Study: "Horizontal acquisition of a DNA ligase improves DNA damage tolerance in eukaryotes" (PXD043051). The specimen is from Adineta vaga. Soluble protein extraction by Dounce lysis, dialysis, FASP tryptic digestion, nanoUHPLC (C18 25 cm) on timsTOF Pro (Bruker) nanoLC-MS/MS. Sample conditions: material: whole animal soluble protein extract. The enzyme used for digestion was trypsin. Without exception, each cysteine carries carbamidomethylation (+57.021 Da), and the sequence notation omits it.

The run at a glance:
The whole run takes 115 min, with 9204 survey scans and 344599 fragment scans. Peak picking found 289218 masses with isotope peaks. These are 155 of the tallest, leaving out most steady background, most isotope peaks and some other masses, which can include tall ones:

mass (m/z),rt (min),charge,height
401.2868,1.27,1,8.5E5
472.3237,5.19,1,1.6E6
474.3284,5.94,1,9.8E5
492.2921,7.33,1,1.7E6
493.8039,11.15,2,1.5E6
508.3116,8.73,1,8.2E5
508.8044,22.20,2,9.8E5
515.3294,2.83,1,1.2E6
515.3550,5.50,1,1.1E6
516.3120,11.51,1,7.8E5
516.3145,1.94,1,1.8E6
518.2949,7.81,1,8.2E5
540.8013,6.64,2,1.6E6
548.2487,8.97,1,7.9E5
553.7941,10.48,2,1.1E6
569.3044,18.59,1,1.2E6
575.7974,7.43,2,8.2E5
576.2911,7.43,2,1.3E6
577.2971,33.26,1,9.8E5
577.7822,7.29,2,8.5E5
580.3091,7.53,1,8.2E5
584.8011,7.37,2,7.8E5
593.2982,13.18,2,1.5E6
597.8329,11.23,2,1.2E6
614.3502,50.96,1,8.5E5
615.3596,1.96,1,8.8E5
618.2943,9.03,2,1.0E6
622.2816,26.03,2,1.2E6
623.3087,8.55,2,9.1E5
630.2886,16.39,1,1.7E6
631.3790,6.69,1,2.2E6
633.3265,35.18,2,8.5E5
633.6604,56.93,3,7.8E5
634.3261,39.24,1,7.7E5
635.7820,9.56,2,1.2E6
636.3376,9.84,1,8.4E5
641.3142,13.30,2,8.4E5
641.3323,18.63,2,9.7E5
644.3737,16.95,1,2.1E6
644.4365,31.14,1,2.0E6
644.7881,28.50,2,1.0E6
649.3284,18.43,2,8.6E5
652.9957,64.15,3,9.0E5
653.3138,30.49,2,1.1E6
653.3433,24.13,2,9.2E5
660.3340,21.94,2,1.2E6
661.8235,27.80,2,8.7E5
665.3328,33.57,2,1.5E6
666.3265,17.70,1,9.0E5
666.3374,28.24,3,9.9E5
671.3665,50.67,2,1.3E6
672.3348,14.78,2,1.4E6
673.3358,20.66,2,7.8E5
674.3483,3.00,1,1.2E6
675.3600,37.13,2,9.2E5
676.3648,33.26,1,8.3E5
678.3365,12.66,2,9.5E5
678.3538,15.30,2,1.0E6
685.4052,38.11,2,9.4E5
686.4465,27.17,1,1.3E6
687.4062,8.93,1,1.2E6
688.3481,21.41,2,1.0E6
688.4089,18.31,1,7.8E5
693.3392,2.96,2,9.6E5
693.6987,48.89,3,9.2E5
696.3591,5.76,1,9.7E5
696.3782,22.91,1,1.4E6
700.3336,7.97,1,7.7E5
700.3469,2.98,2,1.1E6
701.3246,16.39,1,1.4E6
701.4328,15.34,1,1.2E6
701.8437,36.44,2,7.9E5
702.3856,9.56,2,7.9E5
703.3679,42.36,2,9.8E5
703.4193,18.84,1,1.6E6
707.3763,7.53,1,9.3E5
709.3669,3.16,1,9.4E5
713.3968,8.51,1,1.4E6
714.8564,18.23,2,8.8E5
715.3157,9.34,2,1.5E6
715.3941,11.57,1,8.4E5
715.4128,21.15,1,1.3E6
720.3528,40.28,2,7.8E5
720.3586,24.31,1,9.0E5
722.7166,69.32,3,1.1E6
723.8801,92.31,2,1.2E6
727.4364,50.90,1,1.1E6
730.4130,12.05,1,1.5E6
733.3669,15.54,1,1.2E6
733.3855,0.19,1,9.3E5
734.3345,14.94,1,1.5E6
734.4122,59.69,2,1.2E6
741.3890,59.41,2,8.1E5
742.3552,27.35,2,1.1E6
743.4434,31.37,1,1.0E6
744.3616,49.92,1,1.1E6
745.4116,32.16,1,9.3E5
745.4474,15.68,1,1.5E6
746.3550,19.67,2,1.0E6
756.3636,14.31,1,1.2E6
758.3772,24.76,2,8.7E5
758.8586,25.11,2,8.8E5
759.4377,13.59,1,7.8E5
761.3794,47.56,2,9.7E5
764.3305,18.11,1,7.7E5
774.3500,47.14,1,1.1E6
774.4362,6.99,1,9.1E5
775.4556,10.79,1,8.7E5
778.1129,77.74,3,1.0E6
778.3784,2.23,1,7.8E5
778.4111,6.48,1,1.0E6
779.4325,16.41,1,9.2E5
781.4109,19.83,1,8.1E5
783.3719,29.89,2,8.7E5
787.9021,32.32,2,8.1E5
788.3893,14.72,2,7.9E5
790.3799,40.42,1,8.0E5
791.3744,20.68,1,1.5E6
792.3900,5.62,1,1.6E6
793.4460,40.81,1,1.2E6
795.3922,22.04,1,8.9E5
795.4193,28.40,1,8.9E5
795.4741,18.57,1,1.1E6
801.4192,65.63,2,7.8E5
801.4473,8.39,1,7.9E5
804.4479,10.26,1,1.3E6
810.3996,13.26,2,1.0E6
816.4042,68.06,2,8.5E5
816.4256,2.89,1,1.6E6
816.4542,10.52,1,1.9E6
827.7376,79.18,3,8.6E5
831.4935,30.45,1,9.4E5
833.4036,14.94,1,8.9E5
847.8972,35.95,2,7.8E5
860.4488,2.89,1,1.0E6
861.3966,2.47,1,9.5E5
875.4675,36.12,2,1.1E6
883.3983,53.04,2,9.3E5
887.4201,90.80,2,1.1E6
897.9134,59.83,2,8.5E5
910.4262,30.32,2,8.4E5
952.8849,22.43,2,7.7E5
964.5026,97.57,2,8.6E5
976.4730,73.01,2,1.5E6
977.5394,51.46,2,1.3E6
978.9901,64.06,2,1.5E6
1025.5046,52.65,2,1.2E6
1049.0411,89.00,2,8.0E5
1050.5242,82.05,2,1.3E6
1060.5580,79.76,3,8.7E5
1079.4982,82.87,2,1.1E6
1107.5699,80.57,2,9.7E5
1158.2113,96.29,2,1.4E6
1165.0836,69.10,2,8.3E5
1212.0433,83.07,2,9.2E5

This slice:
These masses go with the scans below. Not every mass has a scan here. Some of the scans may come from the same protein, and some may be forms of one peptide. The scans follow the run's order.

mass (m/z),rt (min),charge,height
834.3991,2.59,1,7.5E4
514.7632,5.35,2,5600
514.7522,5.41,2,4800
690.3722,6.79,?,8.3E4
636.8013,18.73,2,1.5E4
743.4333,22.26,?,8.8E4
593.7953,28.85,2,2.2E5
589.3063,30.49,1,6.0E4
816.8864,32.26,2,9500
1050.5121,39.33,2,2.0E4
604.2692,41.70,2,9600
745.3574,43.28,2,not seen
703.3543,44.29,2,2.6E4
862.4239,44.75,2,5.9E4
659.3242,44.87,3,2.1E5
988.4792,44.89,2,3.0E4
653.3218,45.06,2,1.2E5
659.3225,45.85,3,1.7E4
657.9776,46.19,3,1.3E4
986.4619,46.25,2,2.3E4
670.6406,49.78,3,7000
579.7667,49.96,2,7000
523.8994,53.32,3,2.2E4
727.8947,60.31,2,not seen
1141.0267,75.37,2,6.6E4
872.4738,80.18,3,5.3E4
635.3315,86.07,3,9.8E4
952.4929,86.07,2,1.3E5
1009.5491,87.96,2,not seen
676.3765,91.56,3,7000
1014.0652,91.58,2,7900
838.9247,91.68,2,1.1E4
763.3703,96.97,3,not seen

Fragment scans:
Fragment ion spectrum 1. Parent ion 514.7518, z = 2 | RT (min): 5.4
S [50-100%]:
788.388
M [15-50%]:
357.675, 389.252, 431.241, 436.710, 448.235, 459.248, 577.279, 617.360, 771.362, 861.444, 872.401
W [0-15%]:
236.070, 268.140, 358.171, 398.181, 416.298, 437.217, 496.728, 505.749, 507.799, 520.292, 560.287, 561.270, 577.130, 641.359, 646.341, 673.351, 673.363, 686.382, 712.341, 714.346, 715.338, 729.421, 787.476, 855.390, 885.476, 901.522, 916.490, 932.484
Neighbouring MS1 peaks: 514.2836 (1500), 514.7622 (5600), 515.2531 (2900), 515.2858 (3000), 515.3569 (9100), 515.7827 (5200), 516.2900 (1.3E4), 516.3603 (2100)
Marked peaks: y3 (448.235), y4 (577.279), y5 (714.346), y5^2 (357.675), y6 (771.362), y7 (872.401), y7^2 (436.710), y7-NH3 (855.390), p-H2O^2 (505.749), int(GHEI) (437.217)
Top candidate: GVTGHEICR
Est. probability: 99%
Runners-up: n/a

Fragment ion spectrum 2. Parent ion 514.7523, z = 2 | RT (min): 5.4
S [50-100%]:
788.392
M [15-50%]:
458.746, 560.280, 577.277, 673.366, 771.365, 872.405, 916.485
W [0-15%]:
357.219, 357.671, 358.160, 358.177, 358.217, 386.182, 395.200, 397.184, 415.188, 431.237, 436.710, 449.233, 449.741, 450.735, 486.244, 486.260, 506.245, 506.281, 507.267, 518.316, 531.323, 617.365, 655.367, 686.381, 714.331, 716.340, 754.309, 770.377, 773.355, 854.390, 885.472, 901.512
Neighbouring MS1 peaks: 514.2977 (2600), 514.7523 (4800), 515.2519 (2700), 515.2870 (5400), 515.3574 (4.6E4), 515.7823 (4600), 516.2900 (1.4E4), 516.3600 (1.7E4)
Same precursor as scan 1 and at about the same time. The peaks in common include scan 1's y4, y5, y5^2, y6, y7 and y7^2.
Marked peaks: y4 (577.277), y5 (714.331), y5^2 (357.671), y6 (771.365), y6^2 (386.182), y7 (872.405), y7^2 (436.710), y8^2 (486.244), b8 (854.390), p-NH3^2 (506.245)
Top candidate: GVTGHEICR
Est. probability: 99%
Runners-up: n/a

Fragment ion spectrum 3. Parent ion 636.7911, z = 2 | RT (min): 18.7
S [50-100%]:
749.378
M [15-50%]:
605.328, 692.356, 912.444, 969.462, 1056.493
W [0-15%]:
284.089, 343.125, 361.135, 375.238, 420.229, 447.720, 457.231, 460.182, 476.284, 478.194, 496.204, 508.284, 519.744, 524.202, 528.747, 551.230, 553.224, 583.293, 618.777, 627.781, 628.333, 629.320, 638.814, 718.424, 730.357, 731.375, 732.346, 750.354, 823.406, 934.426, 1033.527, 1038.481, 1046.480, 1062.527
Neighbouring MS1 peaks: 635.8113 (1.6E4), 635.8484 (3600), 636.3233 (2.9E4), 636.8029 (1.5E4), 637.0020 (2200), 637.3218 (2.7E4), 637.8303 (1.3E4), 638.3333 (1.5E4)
Marked peaks: y3 (375.238), y4 (476.284), y5 (605.328), y6 (692.356), y7 (749.378), y8 (912.444), y9 (969.462), y10 (1056.493), y10^2 (528.747), b4 (361.135), b5 (524.202), y7-H2O (731.375), y7-NH3 (732.346), y8-H2O^2 (447.720), y10-H2O (1038.481), y10-H2O^2 (519.744), b4-H2O (343.125), a5 (496.204), p-H2O^2 (627.781)
Top candidate: SESGYGSETSLR
Est. probability: 99%
Runners-up: n/a

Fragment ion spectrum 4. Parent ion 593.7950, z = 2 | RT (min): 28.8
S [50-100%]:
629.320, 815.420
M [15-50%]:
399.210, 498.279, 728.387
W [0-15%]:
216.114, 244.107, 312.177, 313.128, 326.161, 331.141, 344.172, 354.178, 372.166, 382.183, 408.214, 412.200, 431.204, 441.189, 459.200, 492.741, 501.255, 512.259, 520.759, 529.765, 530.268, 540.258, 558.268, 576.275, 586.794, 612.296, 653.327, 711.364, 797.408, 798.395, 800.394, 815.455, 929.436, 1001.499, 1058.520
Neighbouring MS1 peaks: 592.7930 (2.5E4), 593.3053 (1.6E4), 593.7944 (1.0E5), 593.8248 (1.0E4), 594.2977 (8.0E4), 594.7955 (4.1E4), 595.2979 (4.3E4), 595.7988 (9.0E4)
Marked peaks: y2 (312.177), y3 (399.210), y4 (498.279), y5 (629.320), y6 (728.387), y7 (815.420), y7^2 (408.214), y8 (1001.499), y8^2 (501.255), y9 (1058.520), y9^2 (529.765), b4 (372.166), b5 (459.200), b6 (558.268), y3-NH3 (382.183), y5-NH3 (612.296), y6-NH3 (711.364), y7-H2O (797.408), y7-NH3 (798.395), y8-NH3^2 (492.741), y9-H2O^2 (520.759), b5-H2O (441.189), b6-H2O (540.258), a4 (344.172), a5 (431.204), int(GW-CO) (216.114), int(GW) (244.107), int(GWS-H2O) (313.128), int(GWS) (331.141), y9^2 13C (530.268)
Top candidate: GAGWSVMVSHR
Est. probability: 99%
Runners-up: n/a

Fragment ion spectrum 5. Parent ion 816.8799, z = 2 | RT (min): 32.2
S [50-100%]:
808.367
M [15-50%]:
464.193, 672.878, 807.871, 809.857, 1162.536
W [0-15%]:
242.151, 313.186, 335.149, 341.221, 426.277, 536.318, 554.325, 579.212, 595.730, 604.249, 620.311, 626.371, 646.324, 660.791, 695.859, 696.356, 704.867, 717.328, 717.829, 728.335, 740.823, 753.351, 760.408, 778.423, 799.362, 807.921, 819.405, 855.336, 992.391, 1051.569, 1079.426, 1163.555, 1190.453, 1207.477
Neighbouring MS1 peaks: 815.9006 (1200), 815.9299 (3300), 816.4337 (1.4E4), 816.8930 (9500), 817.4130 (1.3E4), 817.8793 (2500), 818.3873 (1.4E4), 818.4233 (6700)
Marked peaks: y2 (335.149), y3 (464.193), y4 (579.212), y6 (855.336), y7 (992.391), y8 (1079.426), y9 (1207.477), y9^2 (604.249), y10^2 (660.791), y11^2 (717.328), b3 (313.186), b4 (426.277), b5 (554.325), b7 (778.423), y9-NH3 (1190.453), y9-NH3^2 (595.730), b5-H2O (536.318), b7-H2O (760.408), p-H2O^2 (807.871), p-NH3^2 (808.367), int(IQ) (242.151), y11^2 13C (717.829)
Top candidate: QALIQSHEFDECR
Est. probability: 99%
Runners-up: n/a

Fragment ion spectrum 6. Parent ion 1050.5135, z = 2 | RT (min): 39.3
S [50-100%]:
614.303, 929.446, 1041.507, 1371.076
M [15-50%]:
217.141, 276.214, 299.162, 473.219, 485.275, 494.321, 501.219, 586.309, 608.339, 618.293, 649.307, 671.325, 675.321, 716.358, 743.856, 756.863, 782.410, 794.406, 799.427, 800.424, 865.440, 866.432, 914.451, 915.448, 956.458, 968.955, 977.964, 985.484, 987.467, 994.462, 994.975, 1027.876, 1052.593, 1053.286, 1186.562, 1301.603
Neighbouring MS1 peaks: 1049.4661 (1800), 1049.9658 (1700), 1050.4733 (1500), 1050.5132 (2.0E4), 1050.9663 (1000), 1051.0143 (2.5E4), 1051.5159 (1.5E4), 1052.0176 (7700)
Marked peaks: y5 (608.339), y7 (794.406), y8 (865.440), b4 (501.219), b5 (614.303), b6 (671.325), y12-NH3^2 (649.307), a5 (586.309)
Top candidate: IEEELGNNATYAGEDAFKK via the M+1 peak
Est. probability: 70%
Runners-up: n/a

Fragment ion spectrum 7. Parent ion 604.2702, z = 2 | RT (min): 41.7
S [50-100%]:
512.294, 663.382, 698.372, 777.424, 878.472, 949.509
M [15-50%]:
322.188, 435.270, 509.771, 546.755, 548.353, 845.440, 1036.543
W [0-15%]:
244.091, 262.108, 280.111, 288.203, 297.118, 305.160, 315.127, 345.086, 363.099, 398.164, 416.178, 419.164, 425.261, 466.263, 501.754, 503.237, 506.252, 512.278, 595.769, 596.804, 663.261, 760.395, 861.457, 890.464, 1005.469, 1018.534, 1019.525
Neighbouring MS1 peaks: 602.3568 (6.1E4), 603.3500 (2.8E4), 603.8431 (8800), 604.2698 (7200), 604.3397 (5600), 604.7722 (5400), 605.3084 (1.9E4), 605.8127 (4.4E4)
Marked peaks: y2 (288.203), y3 (425.261), y4 (512.294), y5 (698.372), y6 (845.440), y7 (1005.469), y7^2 (503.237), y8^2 (546.755), b3 (363.099), b3-H2O (345.086)
Top candidate: DSCFWSHIR
Est. probability: 99%
Runners-up: n/a

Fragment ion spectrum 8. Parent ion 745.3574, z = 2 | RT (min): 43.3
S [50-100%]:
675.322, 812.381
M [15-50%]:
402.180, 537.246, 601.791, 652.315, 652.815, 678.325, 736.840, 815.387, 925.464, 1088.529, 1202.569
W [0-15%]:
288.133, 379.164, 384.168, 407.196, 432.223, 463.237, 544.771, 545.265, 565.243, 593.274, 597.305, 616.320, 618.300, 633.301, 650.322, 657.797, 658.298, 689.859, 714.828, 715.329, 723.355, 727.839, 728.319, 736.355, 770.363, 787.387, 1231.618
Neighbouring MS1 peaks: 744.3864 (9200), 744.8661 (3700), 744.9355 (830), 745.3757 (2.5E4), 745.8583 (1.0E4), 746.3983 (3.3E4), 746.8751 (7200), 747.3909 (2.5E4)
Marked peaks: y3 (432.223), y4 (618.300), y5 (675.322), y6 (812.381), y7 (925.464), y7^2 (463.237), y8 (1088.529), y8^2 (544.771), y9 (1202.569), y9^2 (601.791), y10^2 (652.315), b2 (288.133), b3 (402.180), b4 (565.243), b5 (678.325), b6 (815.387), b10^2 (658.298), y9-NH3^2 (593.274), b3-H2O (384.168), a4 (537.246), a6 (787.387), p-H2O^2 (736.355), p-NH3^2 (736.840), int(TNY) (379.164), y10^2 13C (652.815)
Top candidate: WTNYLHGWQER
Est. probability: 99%
Runners-up: n/a

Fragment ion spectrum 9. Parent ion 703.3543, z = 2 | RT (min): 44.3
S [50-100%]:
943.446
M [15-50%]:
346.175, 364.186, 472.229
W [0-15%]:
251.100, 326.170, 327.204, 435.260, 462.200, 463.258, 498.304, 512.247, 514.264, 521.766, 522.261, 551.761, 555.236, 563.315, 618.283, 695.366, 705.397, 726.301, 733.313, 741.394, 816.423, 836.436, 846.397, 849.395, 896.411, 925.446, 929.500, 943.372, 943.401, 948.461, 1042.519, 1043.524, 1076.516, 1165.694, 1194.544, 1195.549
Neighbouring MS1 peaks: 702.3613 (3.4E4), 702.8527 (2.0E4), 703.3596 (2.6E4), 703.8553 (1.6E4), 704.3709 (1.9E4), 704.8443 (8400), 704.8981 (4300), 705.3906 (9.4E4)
Marked peaks: y6 (618.283), y7 (733.313), y8 (846.397), y9 (943.446), y9^2 (472.229), y10 (1042.519), y10^2 (521.766), b2 (251.100), b3 (364.186), b4 (463.258), y9-H2O (925.446), b3-H2O (346.175), a4 (435.260), int(PID) (326.170)
Top candidate: YSIVPIDNDGNAK
Est. probability: 75%
Runners-up: n/a

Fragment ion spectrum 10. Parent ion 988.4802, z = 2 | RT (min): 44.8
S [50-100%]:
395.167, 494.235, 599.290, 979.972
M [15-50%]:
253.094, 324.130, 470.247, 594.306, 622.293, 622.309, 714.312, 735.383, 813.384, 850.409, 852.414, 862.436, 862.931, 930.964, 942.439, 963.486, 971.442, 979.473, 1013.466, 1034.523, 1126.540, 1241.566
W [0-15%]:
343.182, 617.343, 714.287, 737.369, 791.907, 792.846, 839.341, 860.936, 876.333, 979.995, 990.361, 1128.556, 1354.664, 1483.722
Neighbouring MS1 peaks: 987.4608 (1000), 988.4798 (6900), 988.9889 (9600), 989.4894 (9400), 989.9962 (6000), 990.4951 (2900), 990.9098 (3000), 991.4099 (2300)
Marked peaks: y4 (470.247), y5 (599.290), y6 (714.312), y7 (813.384), y8 (942.439), y9 (1013.466), y10 (1126.540), y11 (1241.566), y12 (1354.664), y16^2 (862.436), y17^2 (930.964), b2 (253.094), b3 (324.130), b4 (395.167), b5 (494.235), b6 (622.293), b7 (735.383), b8 (850.409), b9 (963.486), b10 (1034.523), p-H2O^2 (979.473), p-NH3^2 (979.972), y16^2 13C (862.931)
Top candidate: DHAAVQLDIAEVDEHTGR
Est. probability: 99%
Runners-up: n/a

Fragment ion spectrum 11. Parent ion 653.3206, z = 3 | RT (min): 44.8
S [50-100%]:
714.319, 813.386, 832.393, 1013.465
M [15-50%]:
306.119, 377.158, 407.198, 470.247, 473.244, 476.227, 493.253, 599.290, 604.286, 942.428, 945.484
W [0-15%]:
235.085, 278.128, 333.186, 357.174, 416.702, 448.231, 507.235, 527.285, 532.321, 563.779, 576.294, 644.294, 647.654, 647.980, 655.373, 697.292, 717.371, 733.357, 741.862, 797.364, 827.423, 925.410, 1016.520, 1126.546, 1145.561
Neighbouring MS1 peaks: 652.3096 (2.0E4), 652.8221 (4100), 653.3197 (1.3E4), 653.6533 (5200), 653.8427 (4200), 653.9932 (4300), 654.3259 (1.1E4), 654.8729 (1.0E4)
Relative to scan 10, this peptide measures about 18.01 Da lighter. The peaks in common include that scan's y4, y5, y6, y7, y8, y9 and y10. Moved by the same mass: that scan's b2 to 235.085, b3 to 306.119, b4 to 377.158, b5 to 476.227, b6 to 604.286.
Marked peaks: y3 (333.186), y4 (470.247), y5 (599.290), y6 (714.319), y7 (813.386), y7^2 (407.198), y8 (942.428), y9 (1013.465), y9^2 (507.235), y10 (1126.546), y10^2 (563.779), y13^2 (741.862), b2 (235.085), b3 (306.119), b4 (377.158), b5 (476.227), b6 (604.286), b7 (717.371), b8 (832.393), b8^2 (416.702), b9 (945.484), b9^2 (473.244), b10 (1016.520), b11 (1145.561), y6-NH3 (697.292), y8-NH3 (925.410), y13-NH3^2 (733.357), a3 (278.128), a5 (448.231), a6 (576.294)
Top candidate: D[Dehydrated]HAAVQLDIAEVDEHTGR
Est. probability: 85%
Runners-up: n/a

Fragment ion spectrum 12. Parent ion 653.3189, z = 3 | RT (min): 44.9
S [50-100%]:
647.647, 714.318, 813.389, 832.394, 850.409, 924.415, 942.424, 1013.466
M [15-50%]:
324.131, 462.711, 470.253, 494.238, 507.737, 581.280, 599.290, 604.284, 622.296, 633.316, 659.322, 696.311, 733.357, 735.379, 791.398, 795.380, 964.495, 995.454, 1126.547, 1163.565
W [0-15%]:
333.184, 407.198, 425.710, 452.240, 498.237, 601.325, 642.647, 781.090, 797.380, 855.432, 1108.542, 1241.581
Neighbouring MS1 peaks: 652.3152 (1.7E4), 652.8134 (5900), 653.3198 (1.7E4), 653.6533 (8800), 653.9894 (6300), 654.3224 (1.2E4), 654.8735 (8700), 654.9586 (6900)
Marked peaks: no assignments
Top candidate: no peptide assigned

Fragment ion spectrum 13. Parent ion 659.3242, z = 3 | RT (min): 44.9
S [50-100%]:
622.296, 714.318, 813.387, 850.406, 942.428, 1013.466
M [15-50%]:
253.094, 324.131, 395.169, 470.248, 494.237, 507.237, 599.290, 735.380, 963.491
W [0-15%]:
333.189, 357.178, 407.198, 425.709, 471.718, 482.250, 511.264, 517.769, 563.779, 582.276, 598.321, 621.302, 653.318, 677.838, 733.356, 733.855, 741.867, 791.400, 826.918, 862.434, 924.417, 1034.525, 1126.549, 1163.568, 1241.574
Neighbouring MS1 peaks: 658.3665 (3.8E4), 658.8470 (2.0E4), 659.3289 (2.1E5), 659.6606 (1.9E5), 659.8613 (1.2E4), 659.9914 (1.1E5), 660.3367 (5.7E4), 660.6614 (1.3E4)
The same neutral mass as scan 10, at another charge and at about the same time. The peaks in common include that scan's y5, y6, y7, y8, y9, y10, y11 and y16^2.
Marked peaks: y3 (333.189), y4 (470.248), y5 (599.290), y6 (714.318), y7 (813.387), y7^2 (407.198), y8 (942.428), y8^2 (471.718), y9 (1013.466), y9^2 (507.237), y10 (1126.549), y10^2 (563.779), y11 (1241.574), y12^2 (677.838), y13^2 (741.867), y14^2 (791.400), y15^2 (826.918), y16^2 (862.434), b2 (253.094), b3 (324.131), b4 (395.169), b5 (494.237), b6 (622.296), b7 (735.380), b8 (850.406), b8^2 (425.709), b9 (963.491), b9^2 (482.250), b10 (1034.525), b10^2 (517.769), b11 (1163.568), y8-H2O (924.417), y13-NH3^2 (733.356), p-H2O^3 (653.318), int(QLD) (357.178), y13-NH3^2 13C (733.855)
Top candidate: DHAAVQLDIAEVDEHTGR
Est. probability: 99%
Runners-up: n/a

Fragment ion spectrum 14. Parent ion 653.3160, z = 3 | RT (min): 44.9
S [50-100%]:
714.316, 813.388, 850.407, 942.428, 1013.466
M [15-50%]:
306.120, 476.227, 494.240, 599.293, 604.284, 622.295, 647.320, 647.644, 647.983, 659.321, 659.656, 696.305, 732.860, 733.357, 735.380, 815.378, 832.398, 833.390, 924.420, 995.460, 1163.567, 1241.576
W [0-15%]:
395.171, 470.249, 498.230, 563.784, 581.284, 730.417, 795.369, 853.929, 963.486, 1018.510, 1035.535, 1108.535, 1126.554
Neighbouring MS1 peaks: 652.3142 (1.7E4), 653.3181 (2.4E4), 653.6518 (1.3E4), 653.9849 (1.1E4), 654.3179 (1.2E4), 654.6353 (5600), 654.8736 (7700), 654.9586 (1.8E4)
The same neutral mass and time as scan 11, whose y4, y5, y6, y7, y8, y9, y10 and y10^2 recur. So this is probably the same peptide, though this scan can't settle it alone.
Marked peaks: no assignments
Top candidate: no confident match

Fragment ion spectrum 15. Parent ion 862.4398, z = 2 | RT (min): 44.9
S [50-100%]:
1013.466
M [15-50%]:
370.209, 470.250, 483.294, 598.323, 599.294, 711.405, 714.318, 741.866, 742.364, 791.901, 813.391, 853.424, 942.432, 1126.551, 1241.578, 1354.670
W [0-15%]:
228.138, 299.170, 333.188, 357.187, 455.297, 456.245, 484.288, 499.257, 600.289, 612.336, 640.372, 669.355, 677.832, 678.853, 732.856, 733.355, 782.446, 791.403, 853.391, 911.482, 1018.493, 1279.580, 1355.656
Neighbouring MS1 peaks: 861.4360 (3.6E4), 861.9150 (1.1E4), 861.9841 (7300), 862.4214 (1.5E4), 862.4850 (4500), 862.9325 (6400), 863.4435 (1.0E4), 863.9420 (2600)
Relative to scan 10, the neutral mass is about 252.08 Da lighter. The peaks in common include that scan's y5, y6, y7, y8, y9, y10, y11 and y12. Shifted by that mass: scan 10's b6 to 370.209 (b4 here), b7 to 483.294 (b5 here), b8 to 598.323 (b6 here), b9 to 711.405 (b7 here), b10 to 782.446 (b8 here).
Marked peaks: y3 (333.188), y4 (470.250), y5 (599.294), y6 (714.318), y7 (813.391), y8 (942.432), y9 (1013.466), y10 (1126.551), y11 (1241.578), y12 (1354.670), y12^2 (677.832), y13^2 (741.866), y14^2 (791.403), b4 (370.209), b5 (483.294), b6 (598.323), b7 (711.405), b8 (782.446), b9 (911.482), y13-H2O^2 (732.856), y13-NH3^2 (733.355), a5 (455.297), p-H2O^2 (853.424), int(AVQ) (299.170), int(VQLD) (456.245), y13^2 13C (742.364), y14^2 13C (791.901)
Top candidate: AAVQLDIAEVDEHTGR
Est. probability: 99%
Runners-up: n/a

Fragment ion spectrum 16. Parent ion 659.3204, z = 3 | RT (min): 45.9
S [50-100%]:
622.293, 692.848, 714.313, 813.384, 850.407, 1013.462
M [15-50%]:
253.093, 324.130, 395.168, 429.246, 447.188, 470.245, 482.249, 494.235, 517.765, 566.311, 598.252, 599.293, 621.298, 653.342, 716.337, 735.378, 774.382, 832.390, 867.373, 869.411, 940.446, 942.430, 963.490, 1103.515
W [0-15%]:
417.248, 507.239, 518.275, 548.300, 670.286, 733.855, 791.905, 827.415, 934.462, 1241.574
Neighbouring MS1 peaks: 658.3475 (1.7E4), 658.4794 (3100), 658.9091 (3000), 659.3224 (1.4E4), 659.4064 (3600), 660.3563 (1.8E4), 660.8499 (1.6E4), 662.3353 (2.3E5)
The same neutral mass as scan 10, in a different charge state. The peaks in common include scan 10's b9, y4, y5, y6, y7, y8, y9 and y11.
Marked peaks: y4 (470.245), y5 (599.293), y6 (714.313), y7 (813.384), y8 (942.430), y9 (1013.462), y9^2 (507.239), y11 (1241.574), y11^2 (621.298), b2 (253.093), b3 (324.130), b4 (395.168), b5 (494.235), b6 (622.293), b7 (735.378), b8 (850.407), b9 (963.490), b9^2 (482.249), b10^2 (517.765), b8-H2O (832.390)
Top candidate: DHAAVQLDIAEVDEHTGR
Est. probability: 99%
Runners-up: n/a

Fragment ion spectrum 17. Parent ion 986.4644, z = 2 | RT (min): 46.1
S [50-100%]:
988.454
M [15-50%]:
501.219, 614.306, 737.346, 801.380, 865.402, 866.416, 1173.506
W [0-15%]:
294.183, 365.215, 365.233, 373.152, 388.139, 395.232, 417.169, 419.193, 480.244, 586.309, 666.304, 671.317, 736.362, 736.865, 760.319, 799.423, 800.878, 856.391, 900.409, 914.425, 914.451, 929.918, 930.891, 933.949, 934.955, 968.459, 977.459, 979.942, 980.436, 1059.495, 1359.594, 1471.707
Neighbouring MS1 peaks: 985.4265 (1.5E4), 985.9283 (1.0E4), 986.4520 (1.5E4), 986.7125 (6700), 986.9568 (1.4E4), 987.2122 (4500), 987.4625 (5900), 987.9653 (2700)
Marked peaks: y2 (294.183), y3 (365.215), y4 (480.244), y6 (666.304), y7 (737.346), y8 (900.409), b4 (501.219), b5 (614.306), b6 (671.317), y16-NH3^2 (856.391), a5 (586.309)
Top candidate: IEEELGNNATYAGEDAFK via the M+1 peak
Est. probability: 95%
Runners-up: n/a

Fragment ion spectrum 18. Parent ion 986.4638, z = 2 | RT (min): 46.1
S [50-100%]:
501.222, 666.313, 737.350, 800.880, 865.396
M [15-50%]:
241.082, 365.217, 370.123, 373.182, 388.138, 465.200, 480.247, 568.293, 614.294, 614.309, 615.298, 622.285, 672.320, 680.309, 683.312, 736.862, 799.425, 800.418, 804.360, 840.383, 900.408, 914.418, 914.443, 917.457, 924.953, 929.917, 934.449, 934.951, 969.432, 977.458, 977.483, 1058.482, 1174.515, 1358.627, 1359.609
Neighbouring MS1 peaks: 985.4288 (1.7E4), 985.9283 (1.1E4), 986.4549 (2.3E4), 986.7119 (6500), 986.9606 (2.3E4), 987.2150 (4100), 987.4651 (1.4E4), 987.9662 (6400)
Marked peaks: y3 (365.217), y4 (480.247), y6 (666.313), y7 (737.350), y8 (900.408), b4 (501.222), b5 (614.309), int(EEE-H2O) (370.123), int(EEE) (388.138)
Top candidate: IEEELGNNATYAGEDAFK via the M+1 peak
Est. probability: 80%
Runners-up: n/a

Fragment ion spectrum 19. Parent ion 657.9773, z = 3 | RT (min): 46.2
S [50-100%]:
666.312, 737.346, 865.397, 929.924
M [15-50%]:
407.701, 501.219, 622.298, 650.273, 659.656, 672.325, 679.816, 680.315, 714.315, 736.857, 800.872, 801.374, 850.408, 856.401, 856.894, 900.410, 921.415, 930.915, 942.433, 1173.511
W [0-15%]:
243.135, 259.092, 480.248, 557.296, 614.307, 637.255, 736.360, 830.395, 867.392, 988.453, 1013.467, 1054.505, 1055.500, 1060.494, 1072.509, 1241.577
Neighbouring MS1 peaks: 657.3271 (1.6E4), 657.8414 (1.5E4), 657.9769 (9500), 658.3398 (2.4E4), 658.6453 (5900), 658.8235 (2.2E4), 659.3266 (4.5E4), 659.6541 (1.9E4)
Marked peaks: y4 (480.248), y6 (666.312), y7 (737.346), y8 (900.410), y10 (1072.509), b2 (243.135), b4 (501.219), b5 (614.307)
Top candidate: IEEELGNNATYAGEDAFK via the M+1 peak
Est. probability: 85%
Runners-up: n/a

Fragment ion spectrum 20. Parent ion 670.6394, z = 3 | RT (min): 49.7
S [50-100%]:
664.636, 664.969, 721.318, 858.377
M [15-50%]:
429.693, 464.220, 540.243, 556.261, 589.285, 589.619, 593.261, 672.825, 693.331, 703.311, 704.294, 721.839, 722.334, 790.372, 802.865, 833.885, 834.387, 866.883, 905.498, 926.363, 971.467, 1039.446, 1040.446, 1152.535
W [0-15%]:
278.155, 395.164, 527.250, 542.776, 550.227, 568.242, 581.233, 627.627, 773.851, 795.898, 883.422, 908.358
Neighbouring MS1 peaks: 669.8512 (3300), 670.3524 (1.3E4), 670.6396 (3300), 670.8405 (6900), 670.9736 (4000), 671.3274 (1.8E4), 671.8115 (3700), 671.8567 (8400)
Marked peaks: y2 (278.155), y4 (464.220), y5 (593.261), y6 (721.318), y7 (858.377), y7^2 (429.693), y8 (971.467), y9^2 (542.776), y11^2 (693.331), y12^2 (721.839), y13^2 (790.372), y14^2 (833.885), y14^3 (556.261), y15^2 (883.422), y15^3 (589.285), y16^3 (627.627), b5 (568.242), b8 (926.363), b9 (1039.446), b10 (1152.535), b13^2 (773.851), b15^2 (866.883), y6-H2O (703.311), y6-NH3 (704.294), b5-H2O (550.227), b8-H2O (908.358), a5 (540.243), p-H2O^3 (664.636), p-NH3^3 (664.969), y15^3 13C (589.619), y14^2 13C (834.387), b9 13C (1040.446)
Top candidate: ES[Formyl]VSHGWDLIHQEGEMK
Est. probability: 70%
Runners-up: [Formyl]-ESVSHGWDLIHQEGEMK, 15%
The peaks do not settle the modification site.

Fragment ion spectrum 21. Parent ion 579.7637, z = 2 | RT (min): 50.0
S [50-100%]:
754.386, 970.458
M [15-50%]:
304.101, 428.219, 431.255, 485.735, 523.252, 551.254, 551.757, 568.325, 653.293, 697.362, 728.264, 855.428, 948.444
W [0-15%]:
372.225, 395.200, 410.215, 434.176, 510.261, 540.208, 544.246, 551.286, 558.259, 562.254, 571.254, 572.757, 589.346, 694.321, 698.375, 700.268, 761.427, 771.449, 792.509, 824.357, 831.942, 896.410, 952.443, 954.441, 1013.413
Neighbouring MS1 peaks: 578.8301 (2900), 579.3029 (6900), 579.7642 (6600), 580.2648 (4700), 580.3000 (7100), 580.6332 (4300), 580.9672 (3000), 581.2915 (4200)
Marked peaks: no assignments
Top candidate: unassigned

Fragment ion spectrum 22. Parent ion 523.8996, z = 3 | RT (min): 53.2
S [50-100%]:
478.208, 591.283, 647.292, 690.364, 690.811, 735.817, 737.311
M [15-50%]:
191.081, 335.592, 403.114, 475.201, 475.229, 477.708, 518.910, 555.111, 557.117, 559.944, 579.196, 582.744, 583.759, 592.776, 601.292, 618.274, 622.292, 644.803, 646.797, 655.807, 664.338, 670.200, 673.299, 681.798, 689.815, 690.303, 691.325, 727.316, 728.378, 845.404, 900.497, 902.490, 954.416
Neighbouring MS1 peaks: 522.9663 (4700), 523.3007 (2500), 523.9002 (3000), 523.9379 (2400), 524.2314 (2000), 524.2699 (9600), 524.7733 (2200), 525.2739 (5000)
Marked peaks: no assignments
Top candidate: no peptide assigned

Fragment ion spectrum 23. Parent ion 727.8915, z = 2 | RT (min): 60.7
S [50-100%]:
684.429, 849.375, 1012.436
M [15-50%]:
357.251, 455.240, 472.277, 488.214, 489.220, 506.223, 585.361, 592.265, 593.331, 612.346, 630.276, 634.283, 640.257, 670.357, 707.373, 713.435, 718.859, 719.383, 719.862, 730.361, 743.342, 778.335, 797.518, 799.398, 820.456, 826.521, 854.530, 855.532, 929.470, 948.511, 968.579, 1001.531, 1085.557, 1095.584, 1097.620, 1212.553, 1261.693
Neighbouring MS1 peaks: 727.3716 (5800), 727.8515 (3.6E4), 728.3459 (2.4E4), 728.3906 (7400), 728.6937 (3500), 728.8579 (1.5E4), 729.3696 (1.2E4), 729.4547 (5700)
Marked peaks: y3 (357.251), y4 (472.277), y5 (585.361), y6 (684.429), y7 (797.518), y8 (854.530), y9 (968.579), y10 (1097.620), b6-H2O (640.257), p-NH3^2 (719.383), y8 13C (855.532)
Top candidate: EVEENGIVIDPLK
Est. probability: 99%
Runners-up: n/a
Another precursor seems to contribute: EISLYAWDQSDK (2+, m/z 727.84): y6 (778.335), y7 (849.375), y8 (1012.436), y10 (1212.553)

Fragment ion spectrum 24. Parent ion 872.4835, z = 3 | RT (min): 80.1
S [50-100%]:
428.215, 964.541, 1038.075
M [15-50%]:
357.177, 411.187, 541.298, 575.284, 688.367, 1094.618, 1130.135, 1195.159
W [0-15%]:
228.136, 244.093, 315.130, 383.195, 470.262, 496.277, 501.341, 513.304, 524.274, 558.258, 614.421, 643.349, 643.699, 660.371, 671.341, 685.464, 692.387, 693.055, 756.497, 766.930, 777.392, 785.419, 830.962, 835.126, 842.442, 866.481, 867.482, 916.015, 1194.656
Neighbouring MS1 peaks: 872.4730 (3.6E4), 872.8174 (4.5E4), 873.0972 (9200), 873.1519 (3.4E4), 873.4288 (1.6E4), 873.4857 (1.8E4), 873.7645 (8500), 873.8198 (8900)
Marked peaks: y18^2 (1038.075), y19^2 (1094.618), y20^2 (1130.135), y21^2 (1194.656), b2 (228.136), b3 (357.177), b4 (428.215), b5 (541.298), b4-NH3 (411.187), b5-NH3 (524.274), a5 (513.304), p-H2O^3 (866.481), y21^2 13C (1195.159)
Top candidate: VQEALVTKYGLALPSNPQIFDRR
Est. probability: 60%
Runners-up: n/a

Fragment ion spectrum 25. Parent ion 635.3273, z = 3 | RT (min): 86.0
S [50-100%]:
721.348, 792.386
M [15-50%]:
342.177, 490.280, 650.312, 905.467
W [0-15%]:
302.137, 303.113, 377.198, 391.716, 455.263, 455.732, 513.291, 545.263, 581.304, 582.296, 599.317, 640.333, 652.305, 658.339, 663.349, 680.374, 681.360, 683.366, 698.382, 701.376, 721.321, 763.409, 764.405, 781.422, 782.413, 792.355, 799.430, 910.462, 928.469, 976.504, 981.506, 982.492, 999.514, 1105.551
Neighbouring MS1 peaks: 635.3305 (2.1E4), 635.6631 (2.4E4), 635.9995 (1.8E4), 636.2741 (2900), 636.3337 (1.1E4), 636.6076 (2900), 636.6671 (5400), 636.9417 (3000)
Marked peaks: y3 (377.198), y4 (490.280), y5 (650.312), y6 (721.348), y7 (792.386), y8 (905.467), y9 (976.504), y10 (1105.551), b3 (342.177), b4 (455.263), b6 (599.317), b7 (698.382), b8 (799.430), b9 (928.469), b10 (999.514), b6-H2O (581.304), b6-NH3 (582.296), b7-H2O (680.374), b7-NH3 (681.360), b8-H2O (781.422), b8-NH3 (782.413), b9-H2O (910.462), b10-H2O (981.506), b10-NH3 (982.492), int(TEA) (302.137), int(AAC) (303.113)
Top candidate: VNQIGSVTEAIAACIMAR
Est. probability: 99%
Runners-up: n/a

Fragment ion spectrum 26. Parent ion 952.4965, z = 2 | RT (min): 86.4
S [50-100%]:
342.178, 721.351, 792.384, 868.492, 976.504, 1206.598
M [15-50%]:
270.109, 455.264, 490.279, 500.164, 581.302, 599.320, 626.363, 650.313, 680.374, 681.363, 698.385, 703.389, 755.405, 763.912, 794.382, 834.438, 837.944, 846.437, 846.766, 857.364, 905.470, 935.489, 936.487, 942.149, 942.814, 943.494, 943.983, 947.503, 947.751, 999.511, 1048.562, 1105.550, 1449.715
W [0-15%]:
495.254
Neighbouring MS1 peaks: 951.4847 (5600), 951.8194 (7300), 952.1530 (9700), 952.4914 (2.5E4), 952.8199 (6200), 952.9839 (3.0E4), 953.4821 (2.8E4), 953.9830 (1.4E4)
The same neutral mass as scan 25, at another charge and at about the same time. The peaks in common include scan 25's b10, y4, y5, y6, y7, y8, y9 and y10.
Marked peaks: y4 (490.279), y5 (650.313), y6 (721.351), y7 (792.384), y8 (905.470), y9 (976.504), y10 (1105.550), y11 (1206.598), y14 (1449.715), b3 (342.178), b4 (455.264), b6 (599.320), b7 (698.385), b10 (999.511), b5-NH3 (495.254), b6-H2O (581.302), b7-H2O (680.374), b7-NH3 (681.363), p-H2O^2 (943.494), p-NH3^2 (943.983)
Top candidate: VNQIGSVTEAIAACIMAR
Est. probability: 99%
Runners-up: n/a

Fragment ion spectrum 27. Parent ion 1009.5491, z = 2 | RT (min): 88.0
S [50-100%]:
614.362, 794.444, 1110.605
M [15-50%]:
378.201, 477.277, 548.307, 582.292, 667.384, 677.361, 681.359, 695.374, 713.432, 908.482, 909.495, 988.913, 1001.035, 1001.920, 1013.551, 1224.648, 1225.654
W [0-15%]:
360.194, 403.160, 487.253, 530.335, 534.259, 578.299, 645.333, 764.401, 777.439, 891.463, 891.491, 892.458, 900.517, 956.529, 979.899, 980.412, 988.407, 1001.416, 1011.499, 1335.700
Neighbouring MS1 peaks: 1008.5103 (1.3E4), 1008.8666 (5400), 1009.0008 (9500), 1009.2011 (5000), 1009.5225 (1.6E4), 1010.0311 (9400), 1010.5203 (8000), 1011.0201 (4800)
Marked peaks: y6 (614.362), y7 (713.432), y9 (956.529), y10 (1013.551), y11 (1110.605), y12 (1224.648), b3 (378.201), b5 (548.307), b6 (695.374), b7 (794.444), b8 (908.482), b3-H2O (360.194), b6-H2O (677.361), b8-NH3 (891.463), a6 (667.384), p-NH3^2 (1001.035), b8-NH3 13C (892.458), y12 13C (1225.654)
Top candidate: LTYVAFVNPGGWVPSAALR
Est. probability: 99%
Runners-up: n/a

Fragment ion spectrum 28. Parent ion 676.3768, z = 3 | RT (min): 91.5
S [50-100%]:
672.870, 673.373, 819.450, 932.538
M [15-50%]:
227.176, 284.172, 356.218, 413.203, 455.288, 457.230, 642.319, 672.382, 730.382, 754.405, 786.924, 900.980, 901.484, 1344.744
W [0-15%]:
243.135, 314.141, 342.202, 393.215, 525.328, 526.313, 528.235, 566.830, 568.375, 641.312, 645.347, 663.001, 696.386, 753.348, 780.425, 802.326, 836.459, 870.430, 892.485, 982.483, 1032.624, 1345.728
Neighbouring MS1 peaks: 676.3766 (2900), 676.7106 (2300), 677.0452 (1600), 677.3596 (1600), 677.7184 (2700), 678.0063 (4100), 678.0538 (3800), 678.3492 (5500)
Marked peaks: y2 (284.172), y5 (672.382), y6 (819.450), y7 (932.538), y9^2 (566.830), y11 (1344.744), y11^2 (672.870), y12^2 (730.382), y13^2 (786.924), y14^2 (836.459), y15^2 (900.980), b2 (227.176), b3 (356.218), b4 (455.288), b5 (568.375), int(IE) (243.135), int(IEV) (342.202), int(PDTV) (413.203), int(EVLD) (457.230), y11^2 13C (673.373), y15^2 13C (901.484)
Top candidate: IIEVLDPDTVIFFQLHK
Est. probability: 99%
Runners-up: n/a

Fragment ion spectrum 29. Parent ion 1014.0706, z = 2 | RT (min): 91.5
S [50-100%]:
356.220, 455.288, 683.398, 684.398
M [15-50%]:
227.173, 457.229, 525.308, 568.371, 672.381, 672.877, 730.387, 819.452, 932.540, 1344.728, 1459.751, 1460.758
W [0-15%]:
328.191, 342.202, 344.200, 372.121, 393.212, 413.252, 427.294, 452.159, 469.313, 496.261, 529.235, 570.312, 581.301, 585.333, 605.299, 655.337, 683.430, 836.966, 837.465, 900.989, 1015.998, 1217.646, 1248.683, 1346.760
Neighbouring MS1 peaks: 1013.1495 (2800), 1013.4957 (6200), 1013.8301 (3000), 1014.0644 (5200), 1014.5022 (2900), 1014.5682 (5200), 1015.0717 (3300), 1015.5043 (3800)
The same neutral mass as scan 28, in a different charge state and at about the same time. The peaks in common include that scan's b5, y5, y6, y7, y11, y11^2, y12^2 and y15^2.
Marked peaks: y4 (525.308), y5 (672.381), y6 (819.452), y7 (932.540), y11 (1344.728), y11^2 (672.877), y12 (1459.751), y12^2 (730.387), y15^2 (900.989), b2 (227.173), b3 (356.220), b4 (455.288), b5 (568.371), b6 (683.398), a4 (427.294), int(IEV) (342.202), int(EVLD) (457.229), y12 13C (1460.758)
Top candidate: IIEVLDPDTVIFFQLHK
Est. probability: 99%
Runners-up: n/a

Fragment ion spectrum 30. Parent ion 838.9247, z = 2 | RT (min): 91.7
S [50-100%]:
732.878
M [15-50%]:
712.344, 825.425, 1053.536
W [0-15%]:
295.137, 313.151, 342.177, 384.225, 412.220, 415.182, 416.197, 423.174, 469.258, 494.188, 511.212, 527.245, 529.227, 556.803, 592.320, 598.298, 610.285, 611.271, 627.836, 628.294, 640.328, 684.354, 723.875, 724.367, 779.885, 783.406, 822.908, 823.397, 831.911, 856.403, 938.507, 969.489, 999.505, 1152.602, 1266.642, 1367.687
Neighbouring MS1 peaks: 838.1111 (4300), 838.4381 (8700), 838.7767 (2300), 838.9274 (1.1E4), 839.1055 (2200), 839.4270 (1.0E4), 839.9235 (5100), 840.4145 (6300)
Relative to scan 26, this peptide measures about 227.14 Da lighter. Shared peaks include that scan's b3 and b10. Moved by the same mass: that scan's y5 to 423.174 (y3 here).
Marked peaks: y3 (423.174), b3 (342.177), b10 (999.505)
Top candidate: VNQIGSVTEAIAACIM
Est. probability: 60%
Runners-up: n/a

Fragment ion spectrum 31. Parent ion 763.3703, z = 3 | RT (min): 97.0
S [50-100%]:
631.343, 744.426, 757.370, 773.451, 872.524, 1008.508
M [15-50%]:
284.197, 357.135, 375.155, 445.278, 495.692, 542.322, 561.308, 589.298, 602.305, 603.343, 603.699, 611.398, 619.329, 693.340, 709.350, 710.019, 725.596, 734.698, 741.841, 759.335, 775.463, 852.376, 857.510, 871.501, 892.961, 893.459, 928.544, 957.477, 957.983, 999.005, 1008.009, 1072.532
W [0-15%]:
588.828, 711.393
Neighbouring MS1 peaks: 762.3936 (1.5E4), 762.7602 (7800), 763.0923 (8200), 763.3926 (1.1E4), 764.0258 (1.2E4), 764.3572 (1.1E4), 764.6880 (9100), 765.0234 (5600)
Marked peaks: y4 (445.278), y6 (603.343), y8 (773.451), y9 (872.524), y12^2 (619.329), y14^2 (711.393), y17^2 (892.961), y18^2 (957.477), y19^2 (1008.009), y20^2 (1072.532), b4 (375.155), y19-H2O^2 (999.005), p-H2O^3 (757.370), y17^2 13C (893.459), y19^2 13C (1008.508)
Top candidate: SGETEDTFIADLVVGLGTGQIK plus a calcium ion in place of two protons (+37.947 Da), site not determined
Est. probability: 40%
Runners-up: n/a

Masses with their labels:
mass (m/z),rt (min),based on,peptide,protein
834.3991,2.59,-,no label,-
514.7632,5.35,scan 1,GVTGHEICR,Collagen type IV alpha-3-binding protein (A0A815EKW3)
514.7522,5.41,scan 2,GVTGHEICR,Collagen type IV alpha-3-binding protein (A0A815EKW3)
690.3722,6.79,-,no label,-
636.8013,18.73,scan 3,SESGYGSETSLR,Collagen type IV alpha-3-binding protein (A0A815EKW3)
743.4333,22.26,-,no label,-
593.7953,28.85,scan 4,GAGWSVMVSHR,Enolase (A0A813ZLY1)
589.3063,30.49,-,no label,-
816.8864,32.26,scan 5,QALIQSHEFDECR,Collagen type IV alpha-3-binding protein (A0A815EKW3)
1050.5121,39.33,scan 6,IEEELGNNATYAGEDAFKK via the M+1 peak (uncertain),"Enolase (A0A813ZLY1), if the peptide is right"
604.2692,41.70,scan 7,DSCFWSHIR,Collagen type IV alpha-3-binding protein (A0A815EKW3)
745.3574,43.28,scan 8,WTNYLHGWQER,Collagen type IV alpha-3-binding protein (A0A815EKW3)
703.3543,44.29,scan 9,YSIVPIDNDGNAK (uncertain),-
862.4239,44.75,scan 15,AAVQLDIAEVDEHTGR,Small ribosomal subunit protein eS21 (A0A816EUJ1)
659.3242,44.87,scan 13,DHAAVQLDIAEVDEHTGR,Small ribosomal subunit protein eS21 (A0A816EUJ1)
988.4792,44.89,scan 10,DHAAVQLDIAEVDEHTGR,Small ribosomal subunit protein eS21 (A0A816EUJ1)
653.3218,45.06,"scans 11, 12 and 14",D[Dehydrated]HAAVQLDIAEVDEHTGR,Small ribosomal subunit protein eS21 (A0A816EUJ1)
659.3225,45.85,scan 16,DHAAVQLDIAEVDEHTGR,Small ribosomal subunit protein eS21 (A0A816EUJ1)
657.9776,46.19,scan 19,IEEELGNNATYAGEDAFK via the M+1 peak,Enolase (A0A813ZLY1)
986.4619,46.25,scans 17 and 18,IEEELGNNATYAGEDAFK via the M+1 peak,Enolase (A0A813ZLY1)
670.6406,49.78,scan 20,ES[Formyl]VSHGWDLIHQEGEMK (site uncertain),Collagen type IV alpha-3-binding protein (A0A815EKW3)
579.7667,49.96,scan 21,no label,-
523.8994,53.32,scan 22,no label,-
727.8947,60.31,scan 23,EVEENGIVIDPLK,Collagen type IV alpha-3-binding protein (A0A815EKW3)
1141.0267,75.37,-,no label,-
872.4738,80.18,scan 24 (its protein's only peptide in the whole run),VQEALVTKYGLALPSNPQIFDRR (uncertain),"Molybdenum cofactor sulfurase middle domain-containing protein (A0A819DJL2), if the peptide is right (rests on one peptide)"
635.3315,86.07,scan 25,VNQIGSVTEAIAACIMAR,Enolase (A0A813ZLY1)
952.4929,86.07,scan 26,VNQIGSVTEAIAACIMAR,Enolase (A0A813ZLY1)
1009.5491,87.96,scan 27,LTYVAFVNPGGWVPSAALR,a variant or close relative of Collagen type IV alpha-3-binding protein (A0A815EKW3)
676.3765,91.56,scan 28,IIEVLDPDTVIFFQLHK,Collagen type IV alpha-3-binding protein (A0A815EKW3)
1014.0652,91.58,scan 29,IIEVLDPDTVIFFQLHK,Collagen type IV alpha-3-binding protein (A0A815EKW3)
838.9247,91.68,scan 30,VNQIGSVTEAIAACIM (uncertain),"Enolase (A0A813ZLY1), if the peptide is right"
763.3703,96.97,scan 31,SGETEDTFIADLVVGLGTGQIK + a calcium ion in place of two protons (+37.947 Da) (site open) (only a guess),"Enolase (A0A813ZLY1), if the peptide is right"

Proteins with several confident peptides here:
- Scans 1, 2, 3, 5, 7, 8, 20, 23, 27, 28 and 29: 9 peptides of Collagen type IV alpha-3-binding protein (EDS130_LOCUS31293, A0A815EKW3, Adineta ricciae) or of its close relatives.
- Scans 4, 17, 19, 25 and 26: 3 peptides of Enolase (OKA104_LOCUS20160, A0A813ZLY1, Adineta steineri). These scans cover residues 348-376 and 417-434 of its 436 residues. Scans 6, 18, 30 and 31 may belong here too.
- Scans 10, 11, 13, 15 and 16: 2 peptides of Small ribosomal subunit protein eS21 (BJG266_LOCUS45629, A0A816EUJ1, Adineta steineri). These scans cover residues 32-49 of its 93 residues.